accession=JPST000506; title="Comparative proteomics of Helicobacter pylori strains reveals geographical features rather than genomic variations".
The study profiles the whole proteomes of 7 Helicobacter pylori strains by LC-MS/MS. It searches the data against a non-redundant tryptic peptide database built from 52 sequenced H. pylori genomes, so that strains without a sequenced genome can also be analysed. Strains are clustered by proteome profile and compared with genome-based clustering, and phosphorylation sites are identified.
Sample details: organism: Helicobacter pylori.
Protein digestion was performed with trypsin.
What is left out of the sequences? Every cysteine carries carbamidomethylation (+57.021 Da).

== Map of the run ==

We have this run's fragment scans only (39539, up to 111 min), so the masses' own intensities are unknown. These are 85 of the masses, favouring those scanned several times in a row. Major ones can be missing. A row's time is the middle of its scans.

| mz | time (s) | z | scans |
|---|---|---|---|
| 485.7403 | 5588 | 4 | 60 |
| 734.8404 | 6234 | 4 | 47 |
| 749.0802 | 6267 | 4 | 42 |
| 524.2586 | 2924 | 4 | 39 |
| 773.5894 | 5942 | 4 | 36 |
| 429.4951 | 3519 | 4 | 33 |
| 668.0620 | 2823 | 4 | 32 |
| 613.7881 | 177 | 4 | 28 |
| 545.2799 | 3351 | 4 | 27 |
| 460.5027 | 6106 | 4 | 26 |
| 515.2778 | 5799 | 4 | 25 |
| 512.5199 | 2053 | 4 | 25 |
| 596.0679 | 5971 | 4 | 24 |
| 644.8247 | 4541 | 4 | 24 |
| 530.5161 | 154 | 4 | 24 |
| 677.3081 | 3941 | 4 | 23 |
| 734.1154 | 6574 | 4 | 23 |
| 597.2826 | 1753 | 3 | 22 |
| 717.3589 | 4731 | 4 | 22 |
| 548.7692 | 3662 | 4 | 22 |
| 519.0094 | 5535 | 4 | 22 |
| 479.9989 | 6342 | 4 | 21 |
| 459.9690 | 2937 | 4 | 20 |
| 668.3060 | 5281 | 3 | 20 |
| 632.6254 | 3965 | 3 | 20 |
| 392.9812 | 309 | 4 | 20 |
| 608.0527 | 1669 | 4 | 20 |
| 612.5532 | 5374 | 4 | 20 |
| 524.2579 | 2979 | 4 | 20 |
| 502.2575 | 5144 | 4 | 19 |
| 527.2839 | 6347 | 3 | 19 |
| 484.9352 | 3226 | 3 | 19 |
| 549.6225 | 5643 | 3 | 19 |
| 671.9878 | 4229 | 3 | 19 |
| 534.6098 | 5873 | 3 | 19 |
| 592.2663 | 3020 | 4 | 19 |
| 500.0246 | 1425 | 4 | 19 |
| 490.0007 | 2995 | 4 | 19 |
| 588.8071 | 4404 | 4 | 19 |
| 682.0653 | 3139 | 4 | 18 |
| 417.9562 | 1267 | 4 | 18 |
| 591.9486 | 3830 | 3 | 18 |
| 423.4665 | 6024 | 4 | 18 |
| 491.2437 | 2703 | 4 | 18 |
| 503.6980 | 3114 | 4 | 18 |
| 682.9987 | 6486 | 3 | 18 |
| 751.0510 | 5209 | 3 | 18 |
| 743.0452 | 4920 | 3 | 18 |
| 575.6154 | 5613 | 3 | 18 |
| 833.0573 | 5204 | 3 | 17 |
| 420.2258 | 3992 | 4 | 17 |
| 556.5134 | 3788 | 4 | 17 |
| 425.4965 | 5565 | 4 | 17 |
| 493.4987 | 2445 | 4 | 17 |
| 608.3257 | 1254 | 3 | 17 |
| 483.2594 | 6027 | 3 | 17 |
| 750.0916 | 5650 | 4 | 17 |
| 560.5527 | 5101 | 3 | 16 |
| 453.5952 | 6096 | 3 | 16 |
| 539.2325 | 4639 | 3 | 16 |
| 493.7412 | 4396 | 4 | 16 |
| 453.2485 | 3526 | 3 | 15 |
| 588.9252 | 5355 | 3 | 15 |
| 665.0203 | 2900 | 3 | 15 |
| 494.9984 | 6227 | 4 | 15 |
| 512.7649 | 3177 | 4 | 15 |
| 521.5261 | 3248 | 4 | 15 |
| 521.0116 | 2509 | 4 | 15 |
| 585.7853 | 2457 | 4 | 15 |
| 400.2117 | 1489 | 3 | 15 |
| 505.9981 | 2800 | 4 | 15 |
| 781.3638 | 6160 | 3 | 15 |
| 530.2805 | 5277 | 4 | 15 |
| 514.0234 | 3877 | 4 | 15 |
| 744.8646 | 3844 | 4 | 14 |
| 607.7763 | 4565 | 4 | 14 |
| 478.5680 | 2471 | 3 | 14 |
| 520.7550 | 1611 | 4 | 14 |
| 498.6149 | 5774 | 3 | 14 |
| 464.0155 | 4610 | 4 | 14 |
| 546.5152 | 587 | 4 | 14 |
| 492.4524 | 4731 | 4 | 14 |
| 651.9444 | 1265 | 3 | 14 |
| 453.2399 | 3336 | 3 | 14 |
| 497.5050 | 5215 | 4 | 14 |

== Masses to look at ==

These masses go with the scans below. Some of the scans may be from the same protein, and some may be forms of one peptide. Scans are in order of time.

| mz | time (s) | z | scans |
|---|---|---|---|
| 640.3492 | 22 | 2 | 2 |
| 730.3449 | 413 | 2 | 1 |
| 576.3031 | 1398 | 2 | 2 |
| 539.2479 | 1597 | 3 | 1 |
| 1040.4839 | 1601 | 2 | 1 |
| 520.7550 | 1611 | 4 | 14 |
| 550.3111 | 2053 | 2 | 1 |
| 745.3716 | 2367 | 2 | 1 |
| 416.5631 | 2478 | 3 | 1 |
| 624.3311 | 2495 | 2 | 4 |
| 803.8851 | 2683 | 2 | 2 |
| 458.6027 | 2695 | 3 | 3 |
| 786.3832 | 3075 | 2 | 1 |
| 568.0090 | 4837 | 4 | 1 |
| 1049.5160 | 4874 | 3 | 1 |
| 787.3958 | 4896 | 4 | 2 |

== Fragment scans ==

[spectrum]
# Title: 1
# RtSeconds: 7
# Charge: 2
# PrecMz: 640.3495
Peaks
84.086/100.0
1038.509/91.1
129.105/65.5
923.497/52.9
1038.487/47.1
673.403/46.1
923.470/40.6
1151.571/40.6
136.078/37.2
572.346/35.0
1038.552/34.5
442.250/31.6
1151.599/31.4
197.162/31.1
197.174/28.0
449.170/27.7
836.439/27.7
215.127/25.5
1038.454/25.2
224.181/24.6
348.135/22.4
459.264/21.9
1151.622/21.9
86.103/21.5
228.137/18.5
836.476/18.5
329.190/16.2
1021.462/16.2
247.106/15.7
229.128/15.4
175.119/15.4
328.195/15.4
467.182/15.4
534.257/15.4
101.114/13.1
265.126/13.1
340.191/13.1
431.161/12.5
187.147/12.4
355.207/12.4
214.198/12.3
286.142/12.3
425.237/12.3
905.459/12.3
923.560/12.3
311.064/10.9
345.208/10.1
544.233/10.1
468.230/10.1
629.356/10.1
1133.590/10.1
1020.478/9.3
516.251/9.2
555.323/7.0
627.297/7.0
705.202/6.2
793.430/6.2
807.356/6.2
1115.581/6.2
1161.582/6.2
Peak annotations: immonium Y at 136.078; y1 at 175.119; a2 at 214.198; b2-H2O at 224.181; y3-NH3 at 328.195; b3-NH3 at 340.191; y4-NH3 at 442.250; y4 at 459.264; internal DSYT at 467.182; b8++ at 468.230; b9-NH3++ at 516.251; y5-NH3 at 555.323; y5 at 572.346; y6 at 673.403; y7 at 836.476; y8-H2O at 905.459; y8 at 923.497; y9-H2O at 1020.478; y9-NH3 at 1021.462; y9 at 1038.509; y10-H2O at 1133.590; y10 at 1151.599
Best match: KIDSYTINLGR
Match probability: 99%
Source protein: NADH-quinone oxidoreductase subunit I (nuoI, Q9ZJV9)

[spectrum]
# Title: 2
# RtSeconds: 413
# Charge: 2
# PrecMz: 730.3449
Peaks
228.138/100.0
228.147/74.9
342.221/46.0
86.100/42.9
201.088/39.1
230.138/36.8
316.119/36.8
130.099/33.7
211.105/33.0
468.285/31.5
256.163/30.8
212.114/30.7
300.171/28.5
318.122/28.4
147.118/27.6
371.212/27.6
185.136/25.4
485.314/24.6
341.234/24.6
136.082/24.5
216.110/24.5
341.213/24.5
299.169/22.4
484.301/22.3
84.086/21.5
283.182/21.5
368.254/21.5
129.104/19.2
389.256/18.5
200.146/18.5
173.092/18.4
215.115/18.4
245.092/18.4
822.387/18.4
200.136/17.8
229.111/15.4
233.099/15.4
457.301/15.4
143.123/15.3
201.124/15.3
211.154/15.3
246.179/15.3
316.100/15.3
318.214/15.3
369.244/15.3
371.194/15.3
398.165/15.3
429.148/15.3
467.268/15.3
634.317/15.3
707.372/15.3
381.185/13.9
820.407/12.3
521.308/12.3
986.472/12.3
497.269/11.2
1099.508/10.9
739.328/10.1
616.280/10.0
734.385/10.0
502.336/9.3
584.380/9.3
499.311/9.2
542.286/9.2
Peak annotations: y1-H2O at 129.104; y1 at 147.118; a2 at 200.146; b2 at 228.147; y3 at 371.212; y4-NH3 at 467.268; y4 at 484.301; y8-NH3 at 986.472; y9-H2O at 1099.508
Best match: RADNKM(+15.99)DEIHSK
Match probability: 55%
Other contenders: another sequence or form (prob. 45%)
Source protein: a variant or close relative of site-specific DNA-methyltransferase (adenine-specific) (C2R92_02225, A0A2T6SW38), if the peptide is right

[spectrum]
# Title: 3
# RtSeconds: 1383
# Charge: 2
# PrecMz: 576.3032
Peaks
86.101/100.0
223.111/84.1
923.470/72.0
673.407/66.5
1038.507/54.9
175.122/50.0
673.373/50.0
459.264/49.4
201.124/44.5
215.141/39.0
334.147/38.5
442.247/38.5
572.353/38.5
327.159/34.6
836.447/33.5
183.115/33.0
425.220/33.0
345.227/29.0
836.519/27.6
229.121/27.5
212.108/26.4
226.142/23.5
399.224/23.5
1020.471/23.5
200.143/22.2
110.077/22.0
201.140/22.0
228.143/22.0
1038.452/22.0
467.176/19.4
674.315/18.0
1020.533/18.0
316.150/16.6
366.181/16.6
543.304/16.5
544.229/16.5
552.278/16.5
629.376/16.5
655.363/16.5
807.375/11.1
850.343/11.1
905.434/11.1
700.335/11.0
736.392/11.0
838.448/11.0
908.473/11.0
Compared with scan 1, this peptide measures about 128.09 Da lighter. The peaks in common include scan 1's y1, y4, y5, y6 and y9.
Peak annotations: y1 at 175.122; a2 at 201.124; internal TI at 215.141; b2 at 229.121; b3 at 316.150; y3 at 345.227; y4-NH3 at 442.247; y4 at 459.264; internal DSYT at 467.176; y5 at 572.353; y6-H2O at 655.363; y6 at 673.407; b7 at 807.375; y7 at 836.447; y8 at 923.470; y9-H2O at 1020.533; y9 at 1038.507
Best match: IDSYTINLGR
Match probability: 99%
Source protein: NADH-quinone oxidoreductase subunit I (nuoI, Q9ZJV9)

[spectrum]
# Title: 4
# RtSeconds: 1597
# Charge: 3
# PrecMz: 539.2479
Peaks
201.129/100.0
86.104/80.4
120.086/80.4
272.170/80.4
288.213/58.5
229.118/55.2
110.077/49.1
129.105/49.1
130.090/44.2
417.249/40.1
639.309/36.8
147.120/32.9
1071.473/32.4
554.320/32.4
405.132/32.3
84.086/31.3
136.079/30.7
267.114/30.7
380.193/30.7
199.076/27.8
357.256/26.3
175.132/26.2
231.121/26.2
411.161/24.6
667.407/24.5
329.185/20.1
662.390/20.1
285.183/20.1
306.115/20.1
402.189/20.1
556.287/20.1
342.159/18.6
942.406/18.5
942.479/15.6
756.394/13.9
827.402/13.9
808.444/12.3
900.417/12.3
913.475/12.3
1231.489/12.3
Peak annotations: a2 at 201.129; b2 at 229.118; y2 at 288.213; internal LHE at 380.193; y3 at 417.249; y4 at 554.320; y5 at 667.407; y6 at 827.402; y7 at 942.479; y8 at 1071.473; y9 at 1231.489
Best match: DLGVCEDCLHEIR
Match probability: 99%
Source protein: Carbamoyltransferase (B0X56_08895, A0ABD6QUS3)

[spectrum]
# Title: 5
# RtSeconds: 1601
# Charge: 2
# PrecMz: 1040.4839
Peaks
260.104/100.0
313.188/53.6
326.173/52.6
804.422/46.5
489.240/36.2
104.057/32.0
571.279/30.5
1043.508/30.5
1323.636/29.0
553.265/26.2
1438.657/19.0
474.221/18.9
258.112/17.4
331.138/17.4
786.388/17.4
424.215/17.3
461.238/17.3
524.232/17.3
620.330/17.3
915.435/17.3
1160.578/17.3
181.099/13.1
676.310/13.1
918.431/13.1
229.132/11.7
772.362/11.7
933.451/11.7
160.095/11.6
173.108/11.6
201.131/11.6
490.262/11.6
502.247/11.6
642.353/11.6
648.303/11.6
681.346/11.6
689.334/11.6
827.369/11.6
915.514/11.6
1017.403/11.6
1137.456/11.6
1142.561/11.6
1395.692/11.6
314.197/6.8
Peak annotations: internal QE at 258.112; b2 at 260.104; internal PSK at 313.188; internal PSK iso1 at 314.197; internal PLD at 326.173; b3 at 331.138; y4-H2O at 474.221; internal PLDY at 489.240; internal PSKEE at 571.279; y5 at 620.330; b6 at 642.353; y6-H2O at 689.334; y7-H2O at 786.388; y7 at 804.422; y8-H2O at 915.435; y8 at 933.451; y9-H2O at 1043.508; y10-H2O at 1142.561; y10 at 1160.578; y11 at 1323.636; y12 at 1438.657
Best match: MQATPLDYVQEPSKEESK
Match probability: 90%
Source protein: NADH-quinone oxidoreductase subunit I (nuoI, Q9ZJV9)

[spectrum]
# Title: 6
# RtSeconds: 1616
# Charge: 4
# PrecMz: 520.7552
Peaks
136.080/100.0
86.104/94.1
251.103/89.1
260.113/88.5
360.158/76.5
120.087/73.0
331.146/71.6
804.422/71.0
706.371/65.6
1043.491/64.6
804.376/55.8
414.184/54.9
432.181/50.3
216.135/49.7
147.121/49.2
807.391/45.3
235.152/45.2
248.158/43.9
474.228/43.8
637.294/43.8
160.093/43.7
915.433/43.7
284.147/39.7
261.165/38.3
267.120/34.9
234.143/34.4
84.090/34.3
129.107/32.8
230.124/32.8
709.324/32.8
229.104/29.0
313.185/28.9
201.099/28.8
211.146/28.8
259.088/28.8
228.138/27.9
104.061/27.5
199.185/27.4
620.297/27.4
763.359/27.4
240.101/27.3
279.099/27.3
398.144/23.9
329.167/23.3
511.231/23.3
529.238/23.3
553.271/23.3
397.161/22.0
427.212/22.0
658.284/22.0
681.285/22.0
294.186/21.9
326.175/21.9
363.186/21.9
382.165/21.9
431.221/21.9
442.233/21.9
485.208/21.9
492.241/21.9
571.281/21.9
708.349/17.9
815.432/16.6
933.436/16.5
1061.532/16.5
The same neutral mass as scan 5, in a different charge state and at about the same time. The peaks in common include scan 5's b3, y7 and y8.
Peak annotations: y2-H2O at 216.135; y2 at 234.143; b2 at 260.113; internal PSK at 313.185; internal PLD at 326.175; b3 at 331.146; y3 at 363.186; b4-H2O at 414.184; b4 at 432.181; internal EPSK at 442.233; y4-H2O at 474.228; y4 at 492.241; b5-H2O at 511.231; b5 at 529.238; internal PSKEE at 571.281; y7 at 804.422; y8-H2O at 915.433; y8 at 933.436; y9-H2O at 1043.491; y9 at 1061.532
Best match: MQATPLDYVQEPSKEESK
Match probability: 99%
Source protein: NADH-quinone oxidoreductase subunit I (nuoI, Q9ZJV9)

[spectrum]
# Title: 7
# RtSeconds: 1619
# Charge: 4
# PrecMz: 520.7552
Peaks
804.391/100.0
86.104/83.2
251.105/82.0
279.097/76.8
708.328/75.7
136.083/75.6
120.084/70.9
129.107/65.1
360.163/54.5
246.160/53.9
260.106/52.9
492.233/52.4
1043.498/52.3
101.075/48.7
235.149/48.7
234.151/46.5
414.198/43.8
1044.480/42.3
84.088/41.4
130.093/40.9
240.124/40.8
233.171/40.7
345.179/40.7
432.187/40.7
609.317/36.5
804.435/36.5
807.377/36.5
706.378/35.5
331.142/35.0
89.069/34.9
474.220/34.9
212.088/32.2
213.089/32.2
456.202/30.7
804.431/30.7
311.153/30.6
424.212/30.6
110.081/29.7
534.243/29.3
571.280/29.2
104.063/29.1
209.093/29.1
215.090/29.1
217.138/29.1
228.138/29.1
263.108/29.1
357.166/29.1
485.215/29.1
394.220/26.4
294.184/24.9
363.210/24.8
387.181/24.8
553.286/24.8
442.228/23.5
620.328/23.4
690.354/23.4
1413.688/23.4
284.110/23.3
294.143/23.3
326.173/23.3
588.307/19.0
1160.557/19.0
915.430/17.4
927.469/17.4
Same precursor as scan 6 and at about the same time. Shared peaks include scan 6's b2, b3, b4 and y4.
Peak annotations: y2 at 234.151; b2 at 260.106; internal PLD at 326.173; b3 at 331.142; y3-H2O at 345.179; internal KEE at 387.181; b4 at 432.187; internal EPSK at 442.228; y4-H2O at 474.220; y4 at 492.233; internal PLDYV at 588.307; y5 at 620.328; y6-NH3 at 690.354; y7 at 804.391; y8-H2O at 915.430; y9-H2O at 1043.498; y9-NH3 at 1044.480; y10 at 1160.557
Best match: MQATPLDYVQEPSKEESK
Match probability: 90%
Source protein: NADH-quinone oxidoreductase subunit I (nuoI, Q9ZJV9)

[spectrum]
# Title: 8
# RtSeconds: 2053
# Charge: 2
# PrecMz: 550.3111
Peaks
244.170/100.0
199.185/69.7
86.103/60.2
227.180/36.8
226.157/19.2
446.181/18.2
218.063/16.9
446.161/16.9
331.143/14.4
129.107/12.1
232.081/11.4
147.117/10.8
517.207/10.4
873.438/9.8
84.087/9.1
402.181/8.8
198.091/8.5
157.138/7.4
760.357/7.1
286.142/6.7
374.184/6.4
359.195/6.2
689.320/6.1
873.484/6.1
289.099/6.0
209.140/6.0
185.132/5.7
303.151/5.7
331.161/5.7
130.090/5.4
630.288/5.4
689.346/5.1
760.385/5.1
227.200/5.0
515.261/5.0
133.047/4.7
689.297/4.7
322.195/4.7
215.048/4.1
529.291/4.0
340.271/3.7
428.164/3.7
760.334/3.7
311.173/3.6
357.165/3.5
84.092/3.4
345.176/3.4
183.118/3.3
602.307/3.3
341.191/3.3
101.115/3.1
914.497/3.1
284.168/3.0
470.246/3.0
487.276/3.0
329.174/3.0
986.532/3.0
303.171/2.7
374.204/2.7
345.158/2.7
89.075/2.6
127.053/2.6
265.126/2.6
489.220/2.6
Peak annotations: y1-NH3 at 130.090; immonium C(cam) at 133.047; y1 at 147.117; internal LA-CO at 157.138; internal LA at 185.132; a2 at 199.185; internal CG at 218.063; y2-H2O at 226.157; b2 at 227.180; y2 at 244.170; internal GID at 286.142; internal ACG at 289.099; internal CGI at 331.143; b3 at 340.271; y3-H2O at 341.191; internal LAC at 345.158; y6++ at 345.176; y3 at 359.195; internal LACG at 402.181; y5 at 529.291; y6 at 689.320; y7 at 760.357; y8 at 873.438; y9 at 986.532
Best match: LLLACGIDPK
Match probability: 90%

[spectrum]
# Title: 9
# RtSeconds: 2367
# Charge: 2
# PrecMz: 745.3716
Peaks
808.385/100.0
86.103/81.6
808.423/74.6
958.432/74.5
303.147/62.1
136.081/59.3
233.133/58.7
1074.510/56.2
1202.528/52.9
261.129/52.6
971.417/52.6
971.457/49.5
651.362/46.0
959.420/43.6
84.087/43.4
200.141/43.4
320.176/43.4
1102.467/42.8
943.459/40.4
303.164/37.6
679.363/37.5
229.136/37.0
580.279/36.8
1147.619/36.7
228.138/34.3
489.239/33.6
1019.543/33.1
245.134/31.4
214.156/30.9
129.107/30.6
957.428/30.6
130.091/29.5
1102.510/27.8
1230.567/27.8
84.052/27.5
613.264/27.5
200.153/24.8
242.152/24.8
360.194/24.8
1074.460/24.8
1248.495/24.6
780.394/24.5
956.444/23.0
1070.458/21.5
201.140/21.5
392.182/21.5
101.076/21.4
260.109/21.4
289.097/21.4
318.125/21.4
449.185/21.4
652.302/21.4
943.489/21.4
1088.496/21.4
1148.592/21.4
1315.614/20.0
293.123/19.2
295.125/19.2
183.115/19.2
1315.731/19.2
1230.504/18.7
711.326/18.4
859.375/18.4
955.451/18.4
Peak annotations: y1-NH3 at 130.091; b2-NH3 at 303.147; b2 at 320.176; b4 at 580.279; a5 at 651.362; b5 at 679.363; b6 at 808.385; a7 at 943.459; b7 at 971.457; a8 at 1074.510; b8 at 1102.510; b9 at 1230.567
Best match: YRPYVEYMQIK
Match probability: 99%
Source protein: Outer membrane protein assembly factor BamD (bamD, O25930)

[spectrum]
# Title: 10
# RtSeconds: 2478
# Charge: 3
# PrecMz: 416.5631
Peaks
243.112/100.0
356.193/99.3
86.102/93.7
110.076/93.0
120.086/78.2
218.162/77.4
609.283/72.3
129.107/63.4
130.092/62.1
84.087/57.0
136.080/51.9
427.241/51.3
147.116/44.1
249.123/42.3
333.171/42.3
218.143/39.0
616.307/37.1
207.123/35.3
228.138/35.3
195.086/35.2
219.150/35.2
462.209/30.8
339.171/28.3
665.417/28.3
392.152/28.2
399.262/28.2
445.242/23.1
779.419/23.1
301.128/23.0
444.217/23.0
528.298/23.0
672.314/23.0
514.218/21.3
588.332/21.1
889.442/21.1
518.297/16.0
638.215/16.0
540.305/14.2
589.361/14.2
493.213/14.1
Peak annotations: y1 at 147.116; y2 at 218.143; b2 at 228.138; y3 at 333.171; b3-NH3 at 339.171; b3 at 356.193; y4-H2O at 444.217; y4 at 462.209; b5 at 540.305; y5 at 609.283; y7 at 779.419
Best match: INQIAVFEDAK
Match probability: 99%
Source protein: DUF5644 domain-containing protein (AM496_07460, A0ABD4B3V3)

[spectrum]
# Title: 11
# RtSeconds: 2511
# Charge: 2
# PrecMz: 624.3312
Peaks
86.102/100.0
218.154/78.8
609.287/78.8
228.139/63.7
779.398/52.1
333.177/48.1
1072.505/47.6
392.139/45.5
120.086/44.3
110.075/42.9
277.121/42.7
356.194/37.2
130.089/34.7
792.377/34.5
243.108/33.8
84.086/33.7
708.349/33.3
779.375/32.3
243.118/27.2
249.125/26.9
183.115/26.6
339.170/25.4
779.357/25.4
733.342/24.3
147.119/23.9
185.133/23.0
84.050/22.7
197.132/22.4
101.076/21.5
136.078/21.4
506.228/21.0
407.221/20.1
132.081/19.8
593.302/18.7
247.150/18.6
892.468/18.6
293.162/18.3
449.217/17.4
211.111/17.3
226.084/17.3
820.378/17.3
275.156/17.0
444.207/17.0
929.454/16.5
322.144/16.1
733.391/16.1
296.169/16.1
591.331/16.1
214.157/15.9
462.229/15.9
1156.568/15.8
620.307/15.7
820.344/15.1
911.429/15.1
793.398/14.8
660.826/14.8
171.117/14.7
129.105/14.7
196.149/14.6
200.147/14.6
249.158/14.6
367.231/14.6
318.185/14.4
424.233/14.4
Same neutral mass as scan 10, at another charge. Shared peaks include that scan's b2, b3, y3 and y5.
Peak annotations: y1-H2O at 129.105; y1-NH3 at 130.089; a2 at 200.147; b2-NH3 at 211.111; y2 at 218.154; b2 at 228.139; internal AVF at 318.185; y3 at 333.177; b3-NH3 at 339.170; b3 at 356.194; y4-H2O at 444.207; y4 at 462.229; y5 at 609.287; y6 at 708.349; y7 at 779.398; y8 at 892.468
Best match: INQIAVFEDAK
Match probability: 99%
Source protein: DUF5644 domain-containing protein (AM496_07460, A0ABD4B3V3)

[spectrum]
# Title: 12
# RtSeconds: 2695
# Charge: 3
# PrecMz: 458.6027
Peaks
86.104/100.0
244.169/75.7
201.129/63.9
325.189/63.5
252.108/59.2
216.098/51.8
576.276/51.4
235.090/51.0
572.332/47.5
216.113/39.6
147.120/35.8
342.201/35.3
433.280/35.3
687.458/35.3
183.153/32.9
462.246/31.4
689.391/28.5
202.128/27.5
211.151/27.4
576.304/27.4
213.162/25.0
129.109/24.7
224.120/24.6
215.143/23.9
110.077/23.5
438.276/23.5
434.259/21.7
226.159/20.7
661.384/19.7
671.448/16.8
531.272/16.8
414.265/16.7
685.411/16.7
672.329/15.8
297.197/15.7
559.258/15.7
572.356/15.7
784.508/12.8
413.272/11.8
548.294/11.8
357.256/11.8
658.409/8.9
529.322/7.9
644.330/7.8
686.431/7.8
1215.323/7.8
Peak annotations: a2 at 224.120; y2-H2O at 226.159; b2-NH3 at 235.090; y2 at 244.169; b2 at 252.108; internal PLN at 325.189; y3 at 357.256; internal PLNL at 438.276; b4 at 462.246; a5 at 548.294; b5-NH3 at 559.258; y5 at 572.332; b5 at 576.276; a6 at 661.384; b6-NH3 at 672.329; y6 at 685.411; b6 at 689.391
Best match: NHPLNLLSQIPK
Match probability: 95%
Source protein: Carbamoyltransferase (B0X56_08895, A0ABD6QUS3)

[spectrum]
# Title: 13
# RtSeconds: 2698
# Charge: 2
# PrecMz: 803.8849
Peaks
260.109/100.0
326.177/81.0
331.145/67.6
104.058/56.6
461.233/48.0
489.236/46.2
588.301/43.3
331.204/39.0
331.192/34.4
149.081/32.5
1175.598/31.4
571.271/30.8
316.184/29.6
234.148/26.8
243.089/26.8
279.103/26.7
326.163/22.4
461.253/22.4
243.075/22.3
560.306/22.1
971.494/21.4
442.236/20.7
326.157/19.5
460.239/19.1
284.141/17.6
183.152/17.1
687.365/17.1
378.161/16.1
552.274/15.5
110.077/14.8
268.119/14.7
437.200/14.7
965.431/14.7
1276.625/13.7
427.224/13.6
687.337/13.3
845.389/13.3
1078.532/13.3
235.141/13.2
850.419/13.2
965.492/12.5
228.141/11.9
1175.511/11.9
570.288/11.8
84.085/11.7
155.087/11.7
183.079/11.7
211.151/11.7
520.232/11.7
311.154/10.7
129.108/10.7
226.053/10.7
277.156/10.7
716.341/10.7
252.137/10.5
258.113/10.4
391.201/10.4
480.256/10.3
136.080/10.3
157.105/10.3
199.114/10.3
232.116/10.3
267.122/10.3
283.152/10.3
Compared with scan 5, the neutral mass is about 473.20 Da lighter. The peaks in common include that scan's b2 and b3. Moved by the same mass: scan 5's y10 to 687.365 (y6 here), y11 to 850.419 (y7 here).
Peak annotations: a2 at 232.116; y2 at 234.148; b2-NH3 at 243.075; b2 at 260.109; internal PLD at 326.177; b3 at 331.145; y3 at 331.192; internal DYV at 378.161; internal YVQ at 391.201; internal TPLD at 427.224; y4-H2O at 442.236; y4 at 460.239; internal PLDY at 489.236; y5-H2O at 570.288; y5-NH3 at 571.271; y5 at 588.301; y6 at 687.365; y7 at 850.419; y8 at 965.431; y9 at 1078.532; y10 at 1175.598; b11 at 1276.625
Best match: MQATPLDYVQEPSK
Match probability: 99%
Source protein: NADH-quinone oxidoreductase subunit I (nuoI, Q9ZJV9)

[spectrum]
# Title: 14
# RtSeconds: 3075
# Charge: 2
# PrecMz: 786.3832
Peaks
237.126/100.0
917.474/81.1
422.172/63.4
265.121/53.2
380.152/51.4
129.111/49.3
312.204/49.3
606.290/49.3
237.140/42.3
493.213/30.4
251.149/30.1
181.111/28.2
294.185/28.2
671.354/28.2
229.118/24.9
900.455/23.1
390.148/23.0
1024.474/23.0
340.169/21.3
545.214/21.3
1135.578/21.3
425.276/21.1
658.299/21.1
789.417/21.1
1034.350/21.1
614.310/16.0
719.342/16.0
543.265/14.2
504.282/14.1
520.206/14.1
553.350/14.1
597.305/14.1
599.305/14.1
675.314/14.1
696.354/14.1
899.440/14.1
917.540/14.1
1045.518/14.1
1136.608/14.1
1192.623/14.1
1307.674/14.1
Peak annotations: a2 at 237.126; b2 at 265.121; b3 at 380.152; y3 at 422.172; internal PTLL at 425.276; y4 at 493.213; y5 at 606.290; y8-H2O at 899.440; y8-NH3 at 900.455; y8 at 917.474; y10 at 1192.623; y11 at 1307.674
Best match: TYDFKPTLLACDK
Match probability: 50%
Other contenders: TYDFKPTILACDK (prob. 50%)
The I/L forms fit the peaks equally well.
Source protein: Carbamoyltransferase (B0X56_08895, A0ABD6QUS3)

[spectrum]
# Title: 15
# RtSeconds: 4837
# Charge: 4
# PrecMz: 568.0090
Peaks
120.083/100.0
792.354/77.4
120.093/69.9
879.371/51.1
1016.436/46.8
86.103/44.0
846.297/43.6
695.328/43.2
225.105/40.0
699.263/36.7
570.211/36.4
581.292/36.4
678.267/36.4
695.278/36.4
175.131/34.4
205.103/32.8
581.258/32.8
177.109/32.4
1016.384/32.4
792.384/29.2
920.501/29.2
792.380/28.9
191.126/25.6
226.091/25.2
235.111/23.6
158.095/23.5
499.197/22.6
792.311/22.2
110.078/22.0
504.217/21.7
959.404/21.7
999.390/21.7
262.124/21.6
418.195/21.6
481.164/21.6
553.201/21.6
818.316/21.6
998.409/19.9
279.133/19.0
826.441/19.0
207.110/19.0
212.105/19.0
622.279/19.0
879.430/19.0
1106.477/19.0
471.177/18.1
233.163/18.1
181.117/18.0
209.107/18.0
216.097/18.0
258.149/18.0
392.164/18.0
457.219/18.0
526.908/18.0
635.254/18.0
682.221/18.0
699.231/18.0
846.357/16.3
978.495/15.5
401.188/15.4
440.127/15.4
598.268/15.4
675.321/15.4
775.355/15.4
Peak annotations: immonium F at 120.083; y1-NH3 at 158.095; internal HA at 209.107; internal PN at 212.105; internal AVS at 258.149; internal GFG at 262.124; y3-NH3 at 401.188; y3 at 418.195; b4-H2O at 481.164; b5-NH3 at 553.201; b5 at 570.211; y4 at 581.258; y5-NH3 at 678.267; b6-NH3 at 682.221; y5 at 695.328; b6 at 699.263; y6-NH3 at 775.355; y6 at 792.354; a7 at 818.316; b7 at 846.297; y7 at 879.371; b8 at 959.404; y8 at 978.495; b9-H2O at 998.409; b9-NH3 at 999.390; b9 at 1016.436
Best match: NCSHAEFLGFGAVSPNYNER
Match probability: 99%
Source protein: NADH-quinone oxidoreductase subunit I (nuoI, Q9ZJV9)

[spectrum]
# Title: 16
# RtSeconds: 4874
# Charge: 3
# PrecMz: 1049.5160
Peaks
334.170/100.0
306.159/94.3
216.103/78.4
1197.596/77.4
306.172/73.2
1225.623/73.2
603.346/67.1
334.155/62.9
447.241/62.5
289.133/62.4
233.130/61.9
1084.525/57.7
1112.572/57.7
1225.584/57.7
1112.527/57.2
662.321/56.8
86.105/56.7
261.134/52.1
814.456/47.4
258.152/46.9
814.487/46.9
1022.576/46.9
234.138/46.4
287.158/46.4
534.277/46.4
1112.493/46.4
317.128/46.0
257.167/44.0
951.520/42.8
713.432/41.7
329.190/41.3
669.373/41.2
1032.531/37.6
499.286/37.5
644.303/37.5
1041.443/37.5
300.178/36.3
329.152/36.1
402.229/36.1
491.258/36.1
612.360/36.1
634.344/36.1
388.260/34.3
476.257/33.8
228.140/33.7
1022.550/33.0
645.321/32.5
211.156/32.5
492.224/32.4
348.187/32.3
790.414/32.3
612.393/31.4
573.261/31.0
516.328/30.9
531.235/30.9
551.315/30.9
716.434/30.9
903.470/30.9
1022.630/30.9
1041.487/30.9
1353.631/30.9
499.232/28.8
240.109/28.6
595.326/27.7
Peak annotations: b3 at 329.152; y8++ at 476.257; b5 at 499.232; y5 at 612.393; y6 at 713.432; y7 at 814.487; y8 at 951.520; y9 at 1022.576; b10 at 1112.572; b11 at 1225.623
Best match: AQEVAREEKAIQQENATIDAHTTPLINR
Match probability: 90%
Source protein: Lipoprotein (AA973_03420, A0A1A9HAA2)

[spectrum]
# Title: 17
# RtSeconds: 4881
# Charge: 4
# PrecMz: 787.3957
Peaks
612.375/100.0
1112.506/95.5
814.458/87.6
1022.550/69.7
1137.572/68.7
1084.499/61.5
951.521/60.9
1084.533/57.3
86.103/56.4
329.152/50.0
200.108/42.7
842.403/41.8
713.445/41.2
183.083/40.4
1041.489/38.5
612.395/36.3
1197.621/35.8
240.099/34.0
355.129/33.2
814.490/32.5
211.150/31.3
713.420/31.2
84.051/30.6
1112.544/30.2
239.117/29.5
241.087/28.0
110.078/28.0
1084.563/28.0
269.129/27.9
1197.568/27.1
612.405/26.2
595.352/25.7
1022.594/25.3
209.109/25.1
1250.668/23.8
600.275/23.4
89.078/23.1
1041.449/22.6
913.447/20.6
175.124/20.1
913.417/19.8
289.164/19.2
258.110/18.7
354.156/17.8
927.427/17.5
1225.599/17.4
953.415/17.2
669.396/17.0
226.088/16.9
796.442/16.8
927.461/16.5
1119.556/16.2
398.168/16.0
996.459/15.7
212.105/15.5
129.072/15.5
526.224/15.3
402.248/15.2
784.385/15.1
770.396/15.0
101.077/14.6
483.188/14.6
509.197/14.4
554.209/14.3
The same neutral mass as scan 16, in a different charge state and at about the same time. The peaks in common include scan 16's b3, y6, y7, y8 and y9.
Peak annotations: y1 at 175.124; b2-NH3 at 183.083; b2 at 200.108; y2 at 289.164; b3 at 329.152; y3 at 402.248; y5-NH3 at 595.352; y5 at 612.375; y6 at 713.420; b7 at 784.385; y7-H2O at 796.442; y7 at 814.490; b8 at 913.447; y8 at 951.521; y9 at 1022.594; b10 at 1112.544; y10-H2O at 1119.556; y10 at 1137.572; y11 at 1250.668
Best match: AQEVAREEKAIQQENATIDAHTTPLINR
Match probability: 99%
Source protein: Lipoprotein (AA973_03420, A0A1A9HAA2)

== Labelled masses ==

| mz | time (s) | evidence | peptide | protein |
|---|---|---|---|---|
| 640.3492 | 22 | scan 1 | KIDSYTINLGR | nuoI |
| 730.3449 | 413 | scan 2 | RADNKM(+15.99)DEIHSK (uncertain) | a variant or close relative of site-specific DNA-methyltransferase (adenine-specific) (A0A2T6SW38), if the peptide is right |
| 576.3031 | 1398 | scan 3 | IDSYTINLGR | nuoI |
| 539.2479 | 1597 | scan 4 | DLGVCEDCLHEIR | Carbamoyltransferase (A0ABD6QUS3) |
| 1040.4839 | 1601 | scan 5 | MQATPLDYVQEPSKEESK | nuoI |
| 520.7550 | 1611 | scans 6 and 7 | MQATPLDYVQEPSKEESK | nuoI |
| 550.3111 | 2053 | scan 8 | LLLACGIDPK | - |
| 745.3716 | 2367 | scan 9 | YRPYVEYMQIK | bamD |
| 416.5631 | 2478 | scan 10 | INQIAVFEDAK | DUF5644 domain-containing protein (A0ABD4B3V3) |
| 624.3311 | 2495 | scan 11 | INQIAVFEDAK | DUF5644 domain-containing protein (A0ABD4B3V3) |
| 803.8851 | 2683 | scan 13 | MQATPLDYVQEPSK | nuoI |
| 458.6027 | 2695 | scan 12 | NHPLNLLSQIPK | Carbamoyltransferase (A0ABD6QUS3) |
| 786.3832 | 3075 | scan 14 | TYDFKPTLLACDK (I or L uncertain) | Carbamoyltransferase (A0ABD6QUS3) |
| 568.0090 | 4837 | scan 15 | NCSHAEFLGFGAVSPNYNER | nuoI |
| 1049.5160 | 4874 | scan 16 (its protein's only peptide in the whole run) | AQEVAREEKAIQQENATIDAHTTPLINR | Lipoprotein (A0A1A9HAA2) (rests on one peptide) |
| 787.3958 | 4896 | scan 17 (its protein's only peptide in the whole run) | AQEVAREEKAIQQENATIDAHTTPLINR | Lipoprotein (A0A1A9HAA2) (rests on one peptide) |

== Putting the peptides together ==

- Scans 1, 3, 5, 6, 7, 13 and 15: 5 peptides of NADH-quinone oxidoreductase subunit I (nuoI, Q9ZJV9). These scans cover residues 110-120 and 167-204 of its 220 residues.
- Scans 4, 12 and 14: 3 peptides of Carbamoyltransferase (B0X56_08895, A0ABD6QUS3). These scans cover residues 108-132 and 463-475 of its 769 residues.